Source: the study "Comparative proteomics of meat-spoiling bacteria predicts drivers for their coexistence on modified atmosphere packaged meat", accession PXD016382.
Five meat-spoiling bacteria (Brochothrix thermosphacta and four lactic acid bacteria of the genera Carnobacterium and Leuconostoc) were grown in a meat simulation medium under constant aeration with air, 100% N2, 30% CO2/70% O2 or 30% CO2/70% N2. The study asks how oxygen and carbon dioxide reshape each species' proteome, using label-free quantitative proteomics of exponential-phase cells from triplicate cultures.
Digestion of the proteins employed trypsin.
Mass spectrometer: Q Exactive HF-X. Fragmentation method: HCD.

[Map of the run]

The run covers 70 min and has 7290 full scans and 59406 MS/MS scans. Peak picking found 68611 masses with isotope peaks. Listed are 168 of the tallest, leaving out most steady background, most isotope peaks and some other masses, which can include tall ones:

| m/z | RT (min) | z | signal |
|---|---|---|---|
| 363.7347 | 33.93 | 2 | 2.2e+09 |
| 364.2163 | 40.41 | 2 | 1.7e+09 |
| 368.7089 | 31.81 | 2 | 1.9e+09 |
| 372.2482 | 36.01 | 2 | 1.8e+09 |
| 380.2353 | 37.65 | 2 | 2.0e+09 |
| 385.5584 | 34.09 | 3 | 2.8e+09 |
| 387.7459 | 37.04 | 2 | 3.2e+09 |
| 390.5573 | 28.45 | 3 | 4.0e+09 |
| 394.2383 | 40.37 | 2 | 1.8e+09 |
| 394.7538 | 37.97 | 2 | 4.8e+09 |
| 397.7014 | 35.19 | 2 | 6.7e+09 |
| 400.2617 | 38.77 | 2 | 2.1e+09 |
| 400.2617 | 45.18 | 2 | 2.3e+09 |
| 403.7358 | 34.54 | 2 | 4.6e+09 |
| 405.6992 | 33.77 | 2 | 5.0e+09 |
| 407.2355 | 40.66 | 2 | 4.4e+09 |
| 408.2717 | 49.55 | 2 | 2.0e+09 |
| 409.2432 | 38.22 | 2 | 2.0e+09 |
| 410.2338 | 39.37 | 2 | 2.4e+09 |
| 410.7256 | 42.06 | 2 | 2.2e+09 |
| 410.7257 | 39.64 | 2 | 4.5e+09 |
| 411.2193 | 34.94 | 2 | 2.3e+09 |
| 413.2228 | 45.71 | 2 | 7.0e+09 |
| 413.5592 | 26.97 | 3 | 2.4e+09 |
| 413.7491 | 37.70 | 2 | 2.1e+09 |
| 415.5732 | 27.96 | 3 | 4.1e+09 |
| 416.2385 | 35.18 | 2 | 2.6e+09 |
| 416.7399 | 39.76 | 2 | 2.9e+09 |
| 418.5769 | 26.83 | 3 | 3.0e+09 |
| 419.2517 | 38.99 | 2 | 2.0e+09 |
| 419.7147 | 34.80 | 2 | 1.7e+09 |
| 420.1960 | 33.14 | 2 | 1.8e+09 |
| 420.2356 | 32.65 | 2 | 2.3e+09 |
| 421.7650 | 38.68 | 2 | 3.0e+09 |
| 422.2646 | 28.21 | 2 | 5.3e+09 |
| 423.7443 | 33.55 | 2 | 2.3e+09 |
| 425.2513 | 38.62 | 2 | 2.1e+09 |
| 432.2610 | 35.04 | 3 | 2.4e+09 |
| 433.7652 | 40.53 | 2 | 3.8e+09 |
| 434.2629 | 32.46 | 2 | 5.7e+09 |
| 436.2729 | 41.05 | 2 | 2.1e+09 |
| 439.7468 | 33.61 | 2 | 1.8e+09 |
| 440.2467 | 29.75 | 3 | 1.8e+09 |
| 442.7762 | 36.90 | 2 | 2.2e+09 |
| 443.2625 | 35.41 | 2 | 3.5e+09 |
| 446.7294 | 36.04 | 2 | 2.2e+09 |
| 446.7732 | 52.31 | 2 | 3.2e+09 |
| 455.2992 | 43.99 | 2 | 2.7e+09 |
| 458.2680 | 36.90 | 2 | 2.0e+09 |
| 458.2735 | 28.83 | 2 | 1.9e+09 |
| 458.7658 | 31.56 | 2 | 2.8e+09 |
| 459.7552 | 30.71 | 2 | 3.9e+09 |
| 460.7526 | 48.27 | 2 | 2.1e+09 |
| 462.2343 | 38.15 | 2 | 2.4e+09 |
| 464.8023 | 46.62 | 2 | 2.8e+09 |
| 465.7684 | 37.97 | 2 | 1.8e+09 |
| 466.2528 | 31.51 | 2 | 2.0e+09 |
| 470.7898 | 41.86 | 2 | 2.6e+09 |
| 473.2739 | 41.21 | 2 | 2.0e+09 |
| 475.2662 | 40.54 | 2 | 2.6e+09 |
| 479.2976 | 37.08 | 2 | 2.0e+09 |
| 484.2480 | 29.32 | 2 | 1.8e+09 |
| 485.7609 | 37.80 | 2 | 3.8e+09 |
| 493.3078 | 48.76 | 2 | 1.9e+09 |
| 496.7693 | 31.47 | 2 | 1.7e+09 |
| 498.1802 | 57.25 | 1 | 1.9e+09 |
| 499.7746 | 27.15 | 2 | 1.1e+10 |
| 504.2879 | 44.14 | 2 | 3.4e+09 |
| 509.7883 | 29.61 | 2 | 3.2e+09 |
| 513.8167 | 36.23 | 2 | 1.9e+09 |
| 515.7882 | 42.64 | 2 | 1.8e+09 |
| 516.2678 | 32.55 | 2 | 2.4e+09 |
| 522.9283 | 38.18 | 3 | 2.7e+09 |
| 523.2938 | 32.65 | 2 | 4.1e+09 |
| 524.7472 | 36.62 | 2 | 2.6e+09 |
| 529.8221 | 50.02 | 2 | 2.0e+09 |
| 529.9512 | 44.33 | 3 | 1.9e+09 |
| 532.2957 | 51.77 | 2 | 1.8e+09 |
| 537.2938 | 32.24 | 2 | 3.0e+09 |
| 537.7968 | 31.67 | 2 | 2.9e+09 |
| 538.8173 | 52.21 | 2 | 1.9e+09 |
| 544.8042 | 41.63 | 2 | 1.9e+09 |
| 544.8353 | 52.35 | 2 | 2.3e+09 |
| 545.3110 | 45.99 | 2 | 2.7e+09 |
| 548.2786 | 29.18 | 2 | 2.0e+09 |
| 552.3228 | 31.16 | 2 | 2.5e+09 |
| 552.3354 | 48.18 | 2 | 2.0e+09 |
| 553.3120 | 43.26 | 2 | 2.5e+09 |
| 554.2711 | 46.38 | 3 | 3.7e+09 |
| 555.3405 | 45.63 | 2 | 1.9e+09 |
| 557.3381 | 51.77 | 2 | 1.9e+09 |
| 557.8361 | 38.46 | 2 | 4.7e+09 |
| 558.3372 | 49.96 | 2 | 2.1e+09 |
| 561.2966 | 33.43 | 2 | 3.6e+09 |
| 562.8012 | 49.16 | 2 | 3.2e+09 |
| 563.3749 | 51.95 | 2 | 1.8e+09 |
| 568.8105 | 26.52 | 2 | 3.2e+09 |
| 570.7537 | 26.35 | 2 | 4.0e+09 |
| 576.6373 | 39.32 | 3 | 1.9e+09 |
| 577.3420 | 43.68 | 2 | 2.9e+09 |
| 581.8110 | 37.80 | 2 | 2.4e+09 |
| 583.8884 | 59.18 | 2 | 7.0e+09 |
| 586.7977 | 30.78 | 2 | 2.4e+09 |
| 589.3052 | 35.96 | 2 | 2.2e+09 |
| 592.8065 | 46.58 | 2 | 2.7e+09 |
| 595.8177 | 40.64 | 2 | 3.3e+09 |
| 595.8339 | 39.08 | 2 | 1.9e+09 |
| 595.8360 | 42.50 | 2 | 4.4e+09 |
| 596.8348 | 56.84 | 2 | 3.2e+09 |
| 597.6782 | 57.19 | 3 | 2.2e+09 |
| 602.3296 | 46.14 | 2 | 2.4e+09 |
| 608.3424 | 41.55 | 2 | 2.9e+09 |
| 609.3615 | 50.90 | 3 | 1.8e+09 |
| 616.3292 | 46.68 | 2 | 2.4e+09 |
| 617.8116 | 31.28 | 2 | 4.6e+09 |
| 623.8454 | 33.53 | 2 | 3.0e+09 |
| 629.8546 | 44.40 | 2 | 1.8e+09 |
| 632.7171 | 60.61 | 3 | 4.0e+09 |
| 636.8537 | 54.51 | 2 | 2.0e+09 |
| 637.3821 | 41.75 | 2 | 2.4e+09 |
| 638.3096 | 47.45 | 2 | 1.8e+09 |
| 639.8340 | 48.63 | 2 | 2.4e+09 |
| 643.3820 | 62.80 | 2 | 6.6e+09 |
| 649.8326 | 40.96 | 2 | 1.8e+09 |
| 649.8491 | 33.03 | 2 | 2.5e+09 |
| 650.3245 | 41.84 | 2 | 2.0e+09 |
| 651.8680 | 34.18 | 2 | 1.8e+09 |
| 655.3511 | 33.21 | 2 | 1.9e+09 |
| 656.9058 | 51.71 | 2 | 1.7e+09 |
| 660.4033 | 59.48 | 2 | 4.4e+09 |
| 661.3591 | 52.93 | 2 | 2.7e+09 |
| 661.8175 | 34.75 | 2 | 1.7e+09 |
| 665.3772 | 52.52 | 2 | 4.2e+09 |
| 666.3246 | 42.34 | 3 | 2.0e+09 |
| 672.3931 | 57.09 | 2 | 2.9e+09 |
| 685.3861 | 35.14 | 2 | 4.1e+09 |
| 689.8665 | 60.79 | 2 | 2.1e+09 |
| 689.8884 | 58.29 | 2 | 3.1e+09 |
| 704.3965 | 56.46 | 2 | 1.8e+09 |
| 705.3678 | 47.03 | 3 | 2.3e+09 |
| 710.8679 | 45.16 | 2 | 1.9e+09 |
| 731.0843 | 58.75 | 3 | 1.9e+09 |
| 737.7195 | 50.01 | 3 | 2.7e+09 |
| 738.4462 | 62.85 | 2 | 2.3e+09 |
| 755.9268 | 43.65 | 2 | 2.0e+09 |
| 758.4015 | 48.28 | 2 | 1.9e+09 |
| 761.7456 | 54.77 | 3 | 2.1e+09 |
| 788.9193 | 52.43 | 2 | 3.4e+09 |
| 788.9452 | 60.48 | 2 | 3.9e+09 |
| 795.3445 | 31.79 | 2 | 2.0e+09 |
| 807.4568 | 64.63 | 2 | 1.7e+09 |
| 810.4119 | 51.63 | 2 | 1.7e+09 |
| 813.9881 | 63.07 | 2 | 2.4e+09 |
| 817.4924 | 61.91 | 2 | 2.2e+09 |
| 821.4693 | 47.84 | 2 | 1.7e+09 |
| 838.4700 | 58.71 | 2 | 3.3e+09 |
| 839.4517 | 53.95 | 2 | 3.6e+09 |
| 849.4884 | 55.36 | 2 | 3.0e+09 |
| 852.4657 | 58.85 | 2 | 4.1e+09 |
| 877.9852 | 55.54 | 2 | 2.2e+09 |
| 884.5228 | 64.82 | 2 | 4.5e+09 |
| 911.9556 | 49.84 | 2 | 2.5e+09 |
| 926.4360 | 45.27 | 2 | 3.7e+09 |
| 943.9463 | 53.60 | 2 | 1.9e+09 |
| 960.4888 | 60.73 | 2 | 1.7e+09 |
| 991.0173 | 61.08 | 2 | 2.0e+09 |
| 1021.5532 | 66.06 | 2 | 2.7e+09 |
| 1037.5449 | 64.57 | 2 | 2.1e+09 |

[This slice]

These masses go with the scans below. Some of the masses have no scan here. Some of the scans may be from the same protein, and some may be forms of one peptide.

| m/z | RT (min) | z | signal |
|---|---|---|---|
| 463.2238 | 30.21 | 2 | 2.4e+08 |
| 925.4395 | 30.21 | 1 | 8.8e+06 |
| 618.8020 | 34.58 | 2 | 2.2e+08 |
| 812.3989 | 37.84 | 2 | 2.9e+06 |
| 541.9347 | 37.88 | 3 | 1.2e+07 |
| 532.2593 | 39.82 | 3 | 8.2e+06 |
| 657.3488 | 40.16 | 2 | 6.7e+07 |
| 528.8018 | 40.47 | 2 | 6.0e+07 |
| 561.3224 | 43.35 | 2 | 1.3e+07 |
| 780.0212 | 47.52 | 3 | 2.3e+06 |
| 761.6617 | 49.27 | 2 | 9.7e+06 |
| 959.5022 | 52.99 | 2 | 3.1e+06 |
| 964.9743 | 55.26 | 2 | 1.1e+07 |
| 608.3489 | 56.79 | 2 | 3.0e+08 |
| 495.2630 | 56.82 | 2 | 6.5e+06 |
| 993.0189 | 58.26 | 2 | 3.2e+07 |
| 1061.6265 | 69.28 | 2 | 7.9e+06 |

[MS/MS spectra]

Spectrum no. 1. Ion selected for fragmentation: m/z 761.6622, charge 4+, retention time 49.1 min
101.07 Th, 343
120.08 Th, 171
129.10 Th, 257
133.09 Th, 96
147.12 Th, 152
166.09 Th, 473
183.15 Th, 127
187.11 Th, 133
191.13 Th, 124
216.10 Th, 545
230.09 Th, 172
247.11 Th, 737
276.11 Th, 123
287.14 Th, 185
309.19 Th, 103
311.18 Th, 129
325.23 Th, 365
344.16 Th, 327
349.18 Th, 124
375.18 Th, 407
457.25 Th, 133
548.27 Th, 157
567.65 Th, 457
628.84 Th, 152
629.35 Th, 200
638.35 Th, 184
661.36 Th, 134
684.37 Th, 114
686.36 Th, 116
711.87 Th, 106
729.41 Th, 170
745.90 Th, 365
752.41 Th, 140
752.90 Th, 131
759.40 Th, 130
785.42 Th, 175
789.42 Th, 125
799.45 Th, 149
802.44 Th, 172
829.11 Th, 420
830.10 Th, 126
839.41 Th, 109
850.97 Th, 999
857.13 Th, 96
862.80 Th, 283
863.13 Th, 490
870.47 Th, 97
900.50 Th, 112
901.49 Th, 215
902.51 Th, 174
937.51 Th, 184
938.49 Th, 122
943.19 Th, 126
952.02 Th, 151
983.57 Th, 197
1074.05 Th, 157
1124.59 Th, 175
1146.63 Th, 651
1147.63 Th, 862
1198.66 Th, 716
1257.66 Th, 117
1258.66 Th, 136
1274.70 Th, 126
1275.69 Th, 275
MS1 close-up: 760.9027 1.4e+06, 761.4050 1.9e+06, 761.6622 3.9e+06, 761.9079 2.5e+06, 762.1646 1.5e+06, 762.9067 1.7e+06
Assigned peaks: 147.12 y1 +K, 1275.69 y11, 638.35 y11(2+), 745.90 y13(2+) +NT, 802.44 y14(2+) +L, 850.97 y15(2+) +P, 567.65 y15(3+), 901.49 y16(2+) +T, 952.02 y17(2+) +T, 1074.05 y19(2+) +DE, 829.11 y22(3+) +PLK, 862.80 y23(3+) +T, 900.50 y24(3+) +L, 943.19 y25(3+) +Q, 216.10 b2 +TN, 344.16 b3 +Q, 457.25 b4 +L, 129.10 y1-H2O, 1258.66 y11-NH3, 629.35 y11-H2O(2+), 711.87 b13-NH3(2+), 287.14 internal-TQG, 684.37 internal-PLKDET, 101.07 imm(Q), 120.08 imm(F), 863.13 y23(3+) isotope
Sequences that fit:
  TNQLTPLKDETTPLNTFAERPLTQGEK at M+1 (prob. 90%)
Protein: Sialate O-acetylesterase (CNY62_00495, A0A1D2LYL3)

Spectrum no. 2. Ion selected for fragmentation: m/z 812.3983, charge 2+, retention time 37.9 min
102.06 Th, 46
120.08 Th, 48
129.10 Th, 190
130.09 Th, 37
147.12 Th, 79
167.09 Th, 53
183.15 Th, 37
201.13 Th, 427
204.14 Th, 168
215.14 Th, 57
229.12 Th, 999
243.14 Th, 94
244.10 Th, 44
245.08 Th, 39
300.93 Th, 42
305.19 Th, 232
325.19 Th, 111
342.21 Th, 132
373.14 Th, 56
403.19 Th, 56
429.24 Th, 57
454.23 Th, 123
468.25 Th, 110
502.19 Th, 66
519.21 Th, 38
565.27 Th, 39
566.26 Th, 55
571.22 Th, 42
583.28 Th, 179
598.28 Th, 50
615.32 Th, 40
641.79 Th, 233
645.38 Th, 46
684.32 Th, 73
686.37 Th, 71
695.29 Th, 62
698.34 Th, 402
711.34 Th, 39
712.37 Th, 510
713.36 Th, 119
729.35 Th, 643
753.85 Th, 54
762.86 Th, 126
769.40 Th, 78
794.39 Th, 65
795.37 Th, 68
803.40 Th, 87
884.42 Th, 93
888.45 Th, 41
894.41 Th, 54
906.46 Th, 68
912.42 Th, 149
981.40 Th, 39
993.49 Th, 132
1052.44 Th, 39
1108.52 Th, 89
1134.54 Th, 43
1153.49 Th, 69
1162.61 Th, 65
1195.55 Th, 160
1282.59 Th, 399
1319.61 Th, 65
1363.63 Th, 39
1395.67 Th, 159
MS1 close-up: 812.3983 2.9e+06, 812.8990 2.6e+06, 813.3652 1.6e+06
Assigned peaks: 147.12 y1 +K, 204.14 y2 +G, 305.19 y3 +T, 468.25 y4 +Y, 615.32 y5 +F, 712.37 y6 +P, 906.46 y7 +H(cam), 993.49 y8 +S, 1108.52 y9 +D, 1195.55 y10 +S, 598.28 y10(2+), 1282.59 y11 +S, 641.79 y11(2+), 1395.67 y12 +I, 698.34 y12(2+), 762.86 y13(2+) +E, 229.12 b2 +VE, 342.21 b3 +I, 429.24 b4 +S, 912.42 b8, 1319.61 b11 +PFY, 129.10 y1-H2O, 130.09 y1-NH3, 888.45 y7-H2O, 753.85 y13-H2O(2+), 894.41 b8-H2O, 201.13 a2, 884.42 a8, 803.40 precursor-H2O(2+), 215.14 internal-EI-CO, 243.14 internal-EI, 403.19 internal-ISSD, 102.06 imm(E), 120.08 imm(F)
Sequences that fit:
  VEISSDSH(cam)PFYTGK (prob. 90%)
Protein: Large ribosomal subunit protein bL31B (rpmE2, A0A1D2LJ72)

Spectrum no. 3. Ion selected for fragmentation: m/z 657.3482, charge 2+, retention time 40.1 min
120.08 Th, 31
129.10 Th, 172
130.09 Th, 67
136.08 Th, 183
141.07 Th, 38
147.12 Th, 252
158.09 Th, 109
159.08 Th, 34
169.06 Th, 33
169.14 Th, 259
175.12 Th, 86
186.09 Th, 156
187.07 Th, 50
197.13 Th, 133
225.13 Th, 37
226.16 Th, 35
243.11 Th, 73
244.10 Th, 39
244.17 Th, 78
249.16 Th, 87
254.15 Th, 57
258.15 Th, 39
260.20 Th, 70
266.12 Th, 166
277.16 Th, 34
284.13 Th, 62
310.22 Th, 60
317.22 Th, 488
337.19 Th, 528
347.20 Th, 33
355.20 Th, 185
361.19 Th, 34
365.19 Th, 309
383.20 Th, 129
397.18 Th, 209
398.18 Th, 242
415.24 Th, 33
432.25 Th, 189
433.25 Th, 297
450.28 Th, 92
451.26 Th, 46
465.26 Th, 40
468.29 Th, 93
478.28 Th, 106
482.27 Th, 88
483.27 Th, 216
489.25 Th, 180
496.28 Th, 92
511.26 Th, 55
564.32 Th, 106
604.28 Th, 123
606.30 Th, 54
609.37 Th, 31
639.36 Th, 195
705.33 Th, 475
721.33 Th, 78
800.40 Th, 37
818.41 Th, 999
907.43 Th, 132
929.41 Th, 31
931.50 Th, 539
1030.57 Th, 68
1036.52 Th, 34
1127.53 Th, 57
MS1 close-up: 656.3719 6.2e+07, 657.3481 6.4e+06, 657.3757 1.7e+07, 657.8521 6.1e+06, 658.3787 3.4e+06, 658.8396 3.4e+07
Assigned peaks: 175.12 y1 +R, 489.25 y4 +QGE, 604.28 y5 +D, 705.33 y6 +T, 818.41 y7 +L, 931.50 y8 +I, 1030.57 y9 +V, 564.32 y10(2+) +P, 187.07 b2 +EG, 284.13 b3 +P, 383.20 b4 +V, 496.28 b5 +I, 609.37 b6 +L, 158.09 y1-NH3, 800.40 y7-H2O, 169.06 b2-H2O, 266.12 b3-H2O, 365.19 b4-H2O, 478.28 b5-H2O, 159.08 a2, 355.20 a4, 468.29 a5, 254.15 internal-GPV, 310.22 internal-PVI
Sequences that fit:
  EGPVILTDQGER (prob. 99%)
Protein: Methionine aminopeptidase (map, A0A1D2LYX7)

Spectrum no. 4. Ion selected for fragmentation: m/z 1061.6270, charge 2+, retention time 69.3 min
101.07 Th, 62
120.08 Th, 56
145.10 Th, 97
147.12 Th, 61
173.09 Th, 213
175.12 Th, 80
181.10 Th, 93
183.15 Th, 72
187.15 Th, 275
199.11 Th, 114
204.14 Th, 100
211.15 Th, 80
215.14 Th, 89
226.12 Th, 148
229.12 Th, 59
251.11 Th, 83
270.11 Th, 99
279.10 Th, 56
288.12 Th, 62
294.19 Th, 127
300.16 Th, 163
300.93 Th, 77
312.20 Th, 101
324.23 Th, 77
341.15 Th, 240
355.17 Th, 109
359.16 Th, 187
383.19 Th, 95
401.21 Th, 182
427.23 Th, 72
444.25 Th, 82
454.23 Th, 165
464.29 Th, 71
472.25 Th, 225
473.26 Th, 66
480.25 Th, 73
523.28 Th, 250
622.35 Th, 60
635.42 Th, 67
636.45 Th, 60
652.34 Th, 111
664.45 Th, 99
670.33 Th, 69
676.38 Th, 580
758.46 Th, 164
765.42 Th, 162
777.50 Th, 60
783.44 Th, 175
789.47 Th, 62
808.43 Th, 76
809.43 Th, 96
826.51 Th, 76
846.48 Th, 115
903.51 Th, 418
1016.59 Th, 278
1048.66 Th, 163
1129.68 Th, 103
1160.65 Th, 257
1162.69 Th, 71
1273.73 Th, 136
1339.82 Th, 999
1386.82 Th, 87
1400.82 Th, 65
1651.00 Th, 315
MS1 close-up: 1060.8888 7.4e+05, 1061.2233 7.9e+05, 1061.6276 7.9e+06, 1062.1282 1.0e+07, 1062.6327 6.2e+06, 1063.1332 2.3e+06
Assigned peaks: 147.12 y1 +K, 204.14 y2 +G, 464.29 y4 +FL, 676.38 y6 +PD, 789.47 y7 +L, 846.48 y8 +G, 903.51 y9 +G, 1016.59 y10 +I, 1129.68 y11 +I, 1339.82 y13 +PL, 1651.00 y16 +PTL, 173.09 b2 +TA, 401.21 b4 +LD, 472.25 b5 +A, 783.44 b8 +PTL, 454.23 b5-H2O, 652.34 b7-H2O, 765.42 b8-H2O, 145.10 a2, 444.25 a5, 181.10 internal-PT-H2O, 183.15 internal-LP-CO, 187.15 internal-TL-CO, 199.11 internal-PT, 211.15 internal-LP, 215.14 internal-TL, 229.12 internal-LD, 294.19 internal-PTL-H2O, 300.16 internal-ALD, 312.20 internal-PTL, 324.23 internal-LPL, 635.42 internal-PTLPLI, 120.08 imm(F)
Sequences that fit:
  TALDAPTLPLIIGGLPDFLGK (prob. 98%)
Protein: Sialate O-acetylesterase (CNY62_00495, A0A1D2LYL3)

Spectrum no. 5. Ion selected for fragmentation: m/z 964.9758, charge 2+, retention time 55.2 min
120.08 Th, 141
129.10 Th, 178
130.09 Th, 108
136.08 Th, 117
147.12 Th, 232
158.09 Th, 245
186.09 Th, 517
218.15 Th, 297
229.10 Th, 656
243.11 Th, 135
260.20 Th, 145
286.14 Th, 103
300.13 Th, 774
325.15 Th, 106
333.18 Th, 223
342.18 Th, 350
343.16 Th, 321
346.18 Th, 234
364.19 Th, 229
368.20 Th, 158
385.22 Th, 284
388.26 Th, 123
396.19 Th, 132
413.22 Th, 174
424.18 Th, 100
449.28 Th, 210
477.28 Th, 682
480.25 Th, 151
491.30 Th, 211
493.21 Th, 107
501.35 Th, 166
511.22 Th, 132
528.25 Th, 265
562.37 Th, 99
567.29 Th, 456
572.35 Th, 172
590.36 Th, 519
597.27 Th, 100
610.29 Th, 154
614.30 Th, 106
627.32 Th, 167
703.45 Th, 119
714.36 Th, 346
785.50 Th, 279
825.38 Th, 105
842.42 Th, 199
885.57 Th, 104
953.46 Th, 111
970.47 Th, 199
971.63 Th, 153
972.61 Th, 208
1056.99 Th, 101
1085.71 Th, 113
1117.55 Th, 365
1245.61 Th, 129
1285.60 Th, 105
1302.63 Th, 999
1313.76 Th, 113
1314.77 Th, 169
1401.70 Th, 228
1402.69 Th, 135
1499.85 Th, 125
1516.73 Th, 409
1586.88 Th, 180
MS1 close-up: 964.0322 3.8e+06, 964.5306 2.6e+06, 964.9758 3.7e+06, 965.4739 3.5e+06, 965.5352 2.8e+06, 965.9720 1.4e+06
Assigned peaks: 147.12 y1 +K, 218.15 y2 +A, 333.18 y3 +D, 480.25 y4 +F, 567.29 y5 +S, 714.36 y6 +F, 842.42 y7 +Q, 970.47 y8 +Q, 1117.55 y9 +F, 1245.61 y10 +Q, 1302.63 y11 +G, 1401.70 y12 +V, 1516.73 y13 +D, 186.09 b2 +NA, 243.11 b3 +G, 300.13 b4 +G, 413.22 b5 +I, 528.25 b6 +D, 627.32 b7 +V, 129.10 y1-H2O, 130.09 y1-NH3, 825.38 y7-NH3, 614.30 y10-H2O(2+), 1285.60 y11-NH3, 396.19 b5-NH3, 511.22 b6-NH3, 610.29 b7-NH3, 158.09 a2, 385.22 a5, 286.14 internal-GID, 343.16 internal-GGID, 120.08 imm(F)
Sequences that fit:
  NAGGIDVGQFQQFSFDAK (prob. 99%)
Protein: DUF1775 domain-containing protein (CNY62_04035, A0A1D2KDZ1)
Probably mixed in: NNLSNANDLSVGQVLQLK (2+), giving 229.10 b2, 260.20 y2, 342.18 b3, 388.26 y3, 501.35 y4, 785.50 y7, 1313.76 y12

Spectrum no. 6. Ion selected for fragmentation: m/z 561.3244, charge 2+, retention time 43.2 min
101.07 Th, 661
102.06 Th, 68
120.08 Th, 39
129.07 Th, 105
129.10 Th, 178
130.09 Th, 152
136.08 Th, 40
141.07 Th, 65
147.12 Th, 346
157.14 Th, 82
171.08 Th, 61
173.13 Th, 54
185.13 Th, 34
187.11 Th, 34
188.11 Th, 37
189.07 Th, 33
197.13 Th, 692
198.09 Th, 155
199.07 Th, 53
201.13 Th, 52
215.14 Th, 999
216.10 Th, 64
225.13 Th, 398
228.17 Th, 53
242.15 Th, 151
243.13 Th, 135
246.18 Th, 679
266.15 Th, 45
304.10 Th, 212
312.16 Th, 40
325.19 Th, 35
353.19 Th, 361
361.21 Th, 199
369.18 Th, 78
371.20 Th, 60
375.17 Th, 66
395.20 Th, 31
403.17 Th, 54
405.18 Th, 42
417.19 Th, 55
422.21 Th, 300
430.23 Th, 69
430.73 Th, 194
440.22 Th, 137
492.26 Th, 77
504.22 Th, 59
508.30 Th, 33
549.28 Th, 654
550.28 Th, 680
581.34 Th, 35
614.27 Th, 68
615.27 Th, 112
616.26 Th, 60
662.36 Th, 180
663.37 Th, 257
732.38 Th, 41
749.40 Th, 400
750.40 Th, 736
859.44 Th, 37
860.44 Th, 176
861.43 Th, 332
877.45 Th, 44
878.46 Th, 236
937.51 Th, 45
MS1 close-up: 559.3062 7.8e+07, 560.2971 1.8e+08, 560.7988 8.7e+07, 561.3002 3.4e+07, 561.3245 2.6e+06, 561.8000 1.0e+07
Assigned peaks: no assignments
Sequences that fit: unknown

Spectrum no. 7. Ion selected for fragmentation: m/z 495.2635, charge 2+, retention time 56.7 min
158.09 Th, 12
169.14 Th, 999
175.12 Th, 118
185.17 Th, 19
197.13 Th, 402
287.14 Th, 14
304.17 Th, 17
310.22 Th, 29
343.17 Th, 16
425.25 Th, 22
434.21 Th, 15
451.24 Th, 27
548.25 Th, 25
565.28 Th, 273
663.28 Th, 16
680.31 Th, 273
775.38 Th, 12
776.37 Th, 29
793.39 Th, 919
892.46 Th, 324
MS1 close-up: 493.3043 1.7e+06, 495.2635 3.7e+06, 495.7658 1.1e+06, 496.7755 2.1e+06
Assigned peaks: 175.12 y1 +R, 304.17 y2 +E, 451.24 y3 +F, 565.28 y4 +N, 680.31 y5 +D, 793.39 y6 +L, 892.46 y7 +V, 197.13 b2 +PV, 310.22 b3 +L, 425.25 b4 +D, 158.09 y1-NH3, 287.14 y2-NH3, 434.21 y3-NH3, 548.25 y4-NH3, 663.28 y5-NH3, 775.38 y6-H2O, 776.37 y6-NH3, 169.14 a2, 343.17 internal-LDN
Sequences that fit:
  PVLDNFER (prob. 99%)
Protein: Protein GrpE (grpE, A0A1D2LDY7)

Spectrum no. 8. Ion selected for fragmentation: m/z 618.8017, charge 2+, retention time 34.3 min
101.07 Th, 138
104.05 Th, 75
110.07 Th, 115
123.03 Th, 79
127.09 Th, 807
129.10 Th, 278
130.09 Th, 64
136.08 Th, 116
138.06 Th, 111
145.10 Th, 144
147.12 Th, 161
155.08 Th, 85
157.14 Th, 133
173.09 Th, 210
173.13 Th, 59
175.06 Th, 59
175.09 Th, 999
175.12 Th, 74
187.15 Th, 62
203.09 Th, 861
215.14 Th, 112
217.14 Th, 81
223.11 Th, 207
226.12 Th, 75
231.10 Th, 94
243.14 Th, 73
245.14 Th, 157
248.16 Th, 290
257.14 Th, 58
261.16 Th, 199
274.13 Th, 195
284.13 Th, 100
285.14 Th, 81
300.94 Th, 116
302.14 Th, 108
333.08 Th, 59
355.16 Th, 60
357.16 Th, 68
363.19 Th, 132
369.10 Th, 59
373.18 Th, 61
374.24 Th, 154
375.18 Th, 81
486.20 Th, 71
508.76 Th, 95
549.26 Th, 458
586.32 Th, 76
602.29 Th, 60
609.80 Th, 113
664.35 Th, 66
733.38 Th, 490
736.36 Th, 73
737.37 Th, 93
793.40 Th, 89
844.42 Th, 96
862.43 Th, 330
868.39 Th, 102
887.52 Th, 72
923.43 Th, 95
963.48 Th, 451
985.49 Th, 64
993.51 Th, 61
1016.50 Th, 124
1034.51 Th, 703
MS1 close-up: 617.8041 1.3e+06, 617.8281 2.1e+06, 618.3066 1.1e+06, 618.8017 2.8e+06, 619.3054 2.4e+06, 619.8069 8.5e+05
Assigned peaks: 147.12 y1 +K, 248.16 y2 +T, 363.19 y3 +D, 549.26 y5 +GE, 733.38 y7 +LA, 862.43 y8 +E, 963.48 y9 +T, 1034.51 y10 +A, 203.09 b2 +AM, 274.13 b3 +A, 375.18 b4 +T, 129.10 y1-H2O, 130.09 y1-NH3, 602.29 y6-H2O, 302.14 y6-NH3(2+), 844.42 y8-H2O, 1016.50 y10-H2O, 508.76 y10-H2O(2+), 357.16 b4-H2O, 175.09 a2, 609.80 precursor-H2O(2+), 145.10 internal-AT-CO, 155.08 internal-AT-H2O, 173.09 internal-AT, 215.14 internal-EL-CO, 231.10 internal-TE, 243.14 internal-EL, 104.05 imm(M)
Sequences that fit:
  AMATELAGEDTK (prob. 99%)
Protein: Protein GrpE (grpE, A0A1D2LDY7)

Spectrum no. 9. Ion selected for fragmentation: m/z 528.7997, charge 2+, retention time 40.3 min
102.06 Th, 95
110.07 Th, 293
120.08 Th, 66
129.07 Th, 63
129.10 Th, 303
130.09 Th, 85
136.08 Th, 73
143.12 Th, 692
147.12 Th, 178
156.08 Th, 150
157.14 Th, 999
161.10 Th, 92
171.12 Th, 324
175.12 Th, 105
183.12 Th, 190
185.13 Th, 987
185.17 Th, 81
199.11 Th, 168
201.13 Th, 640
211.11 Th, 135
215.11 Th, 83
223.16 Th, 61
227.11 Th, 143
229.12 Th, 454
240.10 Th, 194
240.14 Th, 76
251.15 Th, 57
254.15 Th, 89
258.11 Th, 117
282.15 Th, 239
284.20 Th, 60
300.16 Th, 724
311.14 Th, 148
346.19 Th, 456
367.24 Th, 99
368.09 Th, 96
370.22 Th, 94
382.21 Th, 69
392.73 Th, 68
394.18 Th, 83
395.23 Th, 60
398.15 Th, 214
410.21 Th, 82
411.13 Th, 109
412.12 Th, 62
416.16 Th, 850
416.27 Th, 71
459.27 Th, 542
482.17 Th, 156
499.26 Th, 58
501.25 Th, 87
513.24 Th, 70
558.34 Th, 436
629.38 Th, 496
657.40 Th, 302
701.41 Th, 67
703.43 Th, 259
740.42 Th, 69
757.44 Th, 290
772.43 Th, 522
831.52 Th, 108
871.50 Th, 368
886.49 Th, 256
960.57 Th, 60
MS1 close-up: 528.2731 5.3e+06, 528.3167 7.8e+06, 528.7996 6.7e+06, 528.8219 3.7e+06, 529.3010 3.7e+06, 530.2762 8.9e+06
Assigned peaks: 175.12 y1 +R, 346.19 y3 +GN, 459.27 y4 +I, 558.34 y5 +V, 629.38 y6 +A, 757.44 y7 +Q, 886.49 y8 +E, 171.12 b2 +GI, 300.16 b3 +E, 499.26 b5 +QA, 740.42 y7-NH3, 282.15 b3-H2O, 410.21 b4-H2O, 143.12 a2, 284.20 internal-AVI, 102.06 imm(E)
Sequences that fit:
  GIEQAVIGNR (prob. 99%)
Protein: Methionine aminopeptidase (map, A0A1D2LYX7)

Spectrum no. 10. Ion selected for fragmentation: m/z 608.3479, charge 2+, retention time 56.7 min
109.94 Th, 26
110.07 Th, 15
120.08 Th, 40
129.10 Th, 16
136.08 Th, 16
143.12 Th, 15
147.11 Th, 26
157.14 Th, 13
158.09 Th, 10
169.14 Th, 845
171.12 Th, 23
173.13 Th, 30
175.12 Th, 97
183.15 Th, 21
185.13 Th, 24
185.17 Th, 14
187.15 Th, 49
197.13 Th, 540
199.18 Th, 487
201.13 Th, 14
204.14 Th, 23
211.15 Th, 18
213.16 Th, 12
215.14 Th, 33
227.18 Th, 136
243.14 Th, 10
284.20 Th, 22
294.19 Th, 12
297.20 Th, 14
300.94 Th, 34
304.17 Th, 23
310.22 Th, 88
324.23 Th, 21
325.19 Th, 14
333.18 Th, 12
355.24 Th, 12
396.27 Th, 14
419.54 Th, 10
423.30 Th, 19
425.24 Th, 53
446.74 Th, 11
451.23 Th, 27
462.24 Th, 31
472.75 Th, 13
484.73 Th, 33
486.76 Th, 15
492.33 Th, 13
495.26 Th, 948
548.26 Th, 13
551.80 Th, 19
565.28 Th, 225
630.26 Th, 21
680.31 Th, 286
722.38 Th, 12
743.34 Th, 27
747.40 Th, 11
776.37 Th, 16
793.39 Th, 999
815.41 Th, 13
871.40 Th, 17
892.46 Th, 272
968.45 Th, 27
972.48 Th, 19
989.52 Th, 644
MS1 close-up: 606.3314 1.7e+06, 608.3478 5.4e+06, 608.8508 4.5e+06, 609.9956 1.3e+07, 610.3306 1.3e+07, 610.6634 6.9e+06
Relative to scan 7, this peptide measures about 226.17 Da heavier. The two peak together, so the shorter may have broken off the longer in the ion source. The peaks in common include scan 7's y1, y2, y3, y4, y5, y6 and y7. Shifted by that mass: scan 7's b2 to 423.30 (b4 here).
Assigned peaks: 175.12 y1 +R, 304.17 y2 +E, 451.23 y3 +F, 565.28 y4 +N, 680.31 y5 +D, 793.39 y6 +L, 892.46 y7 +V, 446.74 y7(2+), 989.52 y8 +P, 495.26 y8(2+), 551.80 y9(2+) +L, 227.18 b2 +LL, 324.23 b3 +P, 423.30 b4 +V, 158.09 y1-NH3, 548.26 y4-NH3, 776.37 y6-NH3, 972.48 y8-NH3, 486.76 y8-NH3(2+), 199.18 a2, 169.14 internal-PV-CO, 183.15 internal-LP-CO, 185.17 internal-VL-CO, 197.13 internal-PV, 211.15 internal-LP, 213.16 internal-VL, 310.22 internal-LPV, 425.24 internal-PVLD, 120.08 imm(F)
Sequences that fit:
  LLPVLDNFER (prob. 99%)
Protein: Protein GrpE (grpE, A0A1D2LDY7)
Probably mixed in: ETHDFLLPGDFEEFK (3+), giving 147.11 y1, 294.19 y2, 630.26 b5, 743.34 b6, 871.40 y7, 968.45 y8

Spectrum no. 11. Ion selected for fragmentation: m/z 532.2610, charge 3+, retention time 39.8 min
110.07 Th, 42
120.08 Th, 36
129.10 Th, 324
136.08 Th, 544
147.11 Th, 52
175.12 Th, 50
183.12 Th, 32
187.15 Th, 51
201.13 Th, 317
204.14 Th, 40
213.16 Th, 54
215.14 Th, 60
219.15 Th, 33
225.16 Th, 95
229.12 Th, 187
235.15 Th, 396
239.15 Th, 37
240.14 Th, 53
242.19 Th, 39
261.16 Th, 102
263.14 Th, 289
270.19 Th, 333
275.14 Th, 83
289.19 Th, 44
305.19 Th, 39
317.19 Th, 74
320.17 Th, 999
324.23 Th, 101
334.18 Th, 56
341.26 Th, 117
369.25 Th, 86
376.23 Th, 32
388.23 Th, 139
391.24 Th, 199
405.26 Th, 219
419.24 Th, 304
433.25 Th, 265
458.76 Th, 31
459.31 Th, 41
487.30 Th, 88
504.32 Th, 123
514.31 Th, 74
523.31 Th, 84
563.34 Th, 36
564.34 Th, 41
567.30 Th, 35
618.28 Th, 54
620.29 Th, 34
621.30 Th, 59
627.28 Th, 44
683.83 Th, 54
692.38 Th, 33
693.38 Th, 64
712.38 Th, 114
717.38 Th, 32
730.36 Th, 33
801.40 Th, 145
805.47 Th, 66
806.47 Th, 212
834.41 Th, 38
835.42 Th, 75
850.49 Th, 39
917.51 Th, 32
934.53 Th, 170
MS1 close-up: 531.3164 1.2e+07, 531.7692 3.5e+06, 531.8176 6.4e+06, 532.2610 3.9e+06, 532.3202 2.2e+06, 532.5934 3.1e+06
Assigned peaks: 147.11 y1 +K, 204.14 y2 +G, 305.19 y3 +T, 712.38 y6 +PFY, 627.28 y11(2+), 683.83 y12(2+) +I, 229.12 b2 +VE, 129.10 y1-H2O, 618.28 y11-H2O(2+), 201.13 a2, 110.07 imm(H), 120.08 imm(F), 136.08 imm(Y)
Sequences that fit:
  VEIS(fo)SDSHPFYTGK (prob. 15%)
  VEISSDS(fo)HPFYTGK (prob. 15%)
  VEISS(fo)DSHPFYTGK (prob. 10%)
  anything else (prob. 60%)
Protein: Large ribosomal subunit protein bL31B (rpmE2, A0A1D2LJ72), if the peptide is right

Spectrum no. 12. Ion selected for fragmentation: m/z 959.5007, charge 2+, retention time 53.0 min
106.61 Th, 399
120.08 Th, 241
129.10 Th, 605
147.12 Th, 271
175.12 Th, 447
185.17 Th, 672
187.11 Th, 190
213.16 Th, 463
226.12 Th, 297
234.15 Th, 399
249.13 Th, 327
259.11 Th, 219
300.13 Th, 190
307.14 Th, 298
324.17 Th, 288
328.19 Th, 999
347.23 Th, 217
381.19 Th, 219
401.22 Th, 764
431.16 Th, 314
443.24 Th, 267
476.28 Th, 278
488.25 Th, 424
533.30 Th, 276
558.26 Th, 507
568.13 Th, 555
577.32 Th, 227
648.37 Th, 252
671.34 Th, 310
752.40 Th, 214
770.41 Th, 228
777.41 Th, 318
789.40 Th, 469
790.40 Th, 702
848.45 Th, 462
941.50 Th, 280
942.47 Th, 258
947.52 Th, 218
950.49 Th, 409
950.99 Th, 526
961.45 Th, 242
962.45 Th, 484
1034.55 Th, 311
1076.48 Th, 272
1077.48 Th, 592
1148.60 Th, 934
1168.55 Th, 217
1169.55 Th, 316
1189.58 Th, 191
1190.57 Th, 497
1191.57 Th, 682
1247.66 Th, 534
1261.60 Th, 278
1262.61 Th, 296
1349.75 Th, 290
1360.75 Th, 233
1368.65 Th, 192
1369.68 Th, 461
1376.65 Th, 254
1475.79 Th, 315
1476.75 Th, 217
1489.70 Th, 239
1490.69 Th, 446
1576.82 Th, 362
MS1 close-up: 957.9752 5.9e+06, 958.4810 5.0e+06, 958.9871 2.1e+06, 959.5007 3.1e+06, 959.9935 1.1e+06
Assigned peaks: no assignments
Sequences that fit: not identified

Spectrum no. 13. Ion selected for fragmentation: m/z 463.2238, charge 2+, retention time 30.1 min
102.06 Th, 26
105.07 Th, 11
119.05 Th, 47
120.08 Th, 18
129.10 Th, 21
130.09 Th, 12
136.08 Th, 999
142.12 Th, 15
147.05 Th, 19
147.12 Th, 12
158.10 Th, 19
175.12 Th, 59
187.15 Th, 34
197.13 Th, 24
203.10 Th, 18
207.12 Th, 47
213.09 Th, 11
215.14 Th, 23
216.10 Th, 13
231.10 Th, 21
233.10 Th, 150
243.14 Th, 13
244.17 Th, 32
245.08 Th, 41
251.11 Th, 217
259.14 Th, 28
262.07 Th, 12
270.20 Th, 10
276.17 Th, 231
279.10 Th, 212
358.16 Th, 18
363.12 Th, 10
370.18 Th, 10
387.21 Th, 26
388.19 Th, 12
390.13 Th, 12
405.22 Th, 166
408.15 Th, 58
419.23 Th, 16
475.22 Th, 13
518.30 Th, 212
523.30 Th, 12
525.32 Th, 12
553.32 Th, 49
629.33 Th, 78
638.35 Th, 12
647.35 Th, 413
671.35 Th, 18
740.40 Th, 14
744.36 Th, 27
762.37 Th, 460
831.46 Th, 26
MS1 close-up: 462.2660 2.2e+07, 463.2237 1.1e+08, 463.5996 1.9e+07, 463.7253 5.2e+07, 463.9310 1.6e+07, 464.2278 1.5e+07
Assigned peaks: 175.12 y1 +R, 276.17 y2 +T, 405.22 y3 +E, 518.30 y4 +L, 647.35 y5 +E, 762.37 y6 +D, 279.10 b2 +YD, 408.15 b3 +E, 158.10 y1-NH3, 259.14 y2-NH3, 387.21 y3-H2O, 388.19 y3-NH3, 629.33 y5-H2O, 744.36 y6-H2O, 390.13 b3-H2O, 251.11 a2, 203.10 internal-ET-CO, 213.09 internal-ET-H2O, 215.14 internal-EL-CO, 231.10 internal-ET, 243.14 internal-EL, 245.08 internal-DE, 358.16 internal-DEL, 102.06 imm(E), 136.08 imm(Y)
Sequences that fit:
  YDELETR (prob. 99%)
Protein: Protein GrpE (grpE, A0A1D2LDY7)

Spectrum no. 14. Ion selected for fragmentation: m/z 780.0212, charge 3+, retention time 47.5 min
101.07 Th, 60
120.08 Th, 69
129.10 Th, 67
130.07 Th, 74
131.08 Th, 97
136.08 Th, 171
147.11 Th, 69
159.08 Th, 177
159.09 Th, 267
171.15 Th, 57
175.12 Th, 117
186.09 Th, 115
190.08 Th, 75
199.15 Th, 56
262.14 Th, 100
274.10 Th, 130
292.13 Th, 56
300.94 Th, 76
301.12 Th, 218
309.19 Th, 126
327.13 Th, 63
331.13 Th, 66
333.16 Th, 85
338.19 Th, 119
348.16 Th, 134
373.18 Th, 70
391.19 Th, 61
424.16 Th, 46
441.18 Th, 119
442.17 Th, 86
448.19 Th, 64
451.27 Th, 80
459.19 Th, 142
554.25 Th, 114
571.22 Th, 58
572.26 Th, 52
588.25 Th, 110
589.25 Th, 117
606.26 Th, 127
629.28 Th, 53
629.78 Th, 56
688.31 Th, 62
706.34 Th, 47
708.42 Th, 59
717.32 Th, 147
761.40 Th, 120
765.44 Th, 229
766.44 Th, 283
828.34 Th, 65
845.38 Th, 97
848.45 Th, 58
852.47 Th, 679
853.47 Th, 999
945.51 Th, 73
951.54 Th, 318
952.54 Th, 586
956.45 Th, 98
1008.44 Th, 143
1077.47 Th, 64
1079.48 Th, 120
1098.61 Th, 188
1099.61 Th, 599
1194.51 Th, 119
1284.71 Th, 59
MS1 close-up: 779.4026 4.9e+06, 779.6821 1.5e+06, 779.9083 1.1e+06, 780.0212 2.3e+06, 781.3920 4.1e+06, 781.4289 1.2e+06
Assigned peaks: 147.11 y1 +K, 262.14 y2 +D, 391.19 y3 +E, 554.25 y4 +Y, 717.32 y5 +Y, 845.38 y6 +Q, 1008.44 y7 +Y, 1079.48 y8 +A, 1194.51 y9 +D, 327.13 b3 +NPD, 956.45 b9, 629.28 b11(2+) +WD, 129.10 y1-H2O, 373.18 y3-H2O, 828.34 y6-NH3, 589.25 y9-NH3(2+), 274.10 internal-EGS, 101.07 imm(Q), 136.08 imm(Y), 159.09 imm(W), 629.78 b11(2+) isotope
Sequences that fit:
  NPDKEGSIDWDAYQYYEDK at M+2 (prob. 99%)
Protein: DUF1775 domain-containing protein (CNY62_04035, A0A1D2KDZ1)

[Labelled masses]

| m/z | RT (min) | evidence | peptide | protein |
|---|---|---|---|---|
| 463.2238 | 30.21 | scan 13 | YDELETR | grpE |
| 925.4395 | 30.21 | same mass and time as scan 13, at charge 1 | YDELETR | grpE |
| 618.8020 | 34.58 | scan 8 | AMATELAGEDTK | grpE |
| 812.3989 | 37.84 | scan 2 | VEISSDSH(cam)PFYTGK | rpmE2 |
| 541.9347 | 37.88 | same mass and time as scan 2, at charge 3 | VEISSDSH(cam)PFYTGK | rpmE2 |
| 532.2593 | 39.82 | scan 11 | VEIS(fo)SDSHPFYTGK (only a guess) | rpmE2, if the peptide is right |
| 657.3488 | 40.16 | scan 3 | EGPVILTDQGER | map |
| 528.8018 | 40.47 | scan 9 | GIEQAVIGNR | map |
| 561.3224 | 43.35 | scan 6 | unknown | - |
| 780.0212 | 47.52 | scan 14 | NPDKEGSIDWDAYQYYEDK at M+2 | DUF1775 domain-containing protein (A0A1D2KDZ1) |
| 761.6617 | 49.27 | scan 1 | TNQLTPLKDETTPLNTFAERPLTQGEK at M+1 | Sialate O-acetylesterase (A0A1D2LYL3) |
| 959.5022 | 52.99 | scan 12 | unknown | - |
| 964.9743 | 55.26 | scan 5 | NAGGIDVGQFQQFSFDAK | DUF1775 domain-containing protein (A0A1D2KDZ1) |
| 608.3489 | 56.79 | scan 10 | LLPVLDNFER | grpE |
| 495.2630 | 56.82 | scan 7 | PVLDNFER | grpE |
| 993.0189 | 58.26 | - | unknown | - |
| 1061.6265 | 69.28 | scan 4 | TALDAPTLPLIIGGLPDFLGK | Sialate O-acetylesterase (A0A1D2LYL3) |

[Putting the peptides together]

- Scans 1 and 4: 2 peptides of Sialate O-acetylesterase (CNY62_00495, A0A1D2LYL3). These scans cover residues 144-164 and 228-254 of its 282 residues.
- Scans 3 and 9: 2 peptides of Methionine aminopeptidase (map, A0A1D2LYX7). These scans cover residues 133-142 and 240-251 of its 254 residues.
- Scans 5 and 14: 2 peptides of DUF1775 domain-containing protein (CNY62_04035, A0A1D2KDZ1). These scans cover residues 96-132 of its 208 residues.
- Scans 7, 8, 10 and 13: 4 peptides of Protein GrpE (grpE, A0A1D2LDY7). These scans cover residues 51-57 and 91-112 of its 189 residues.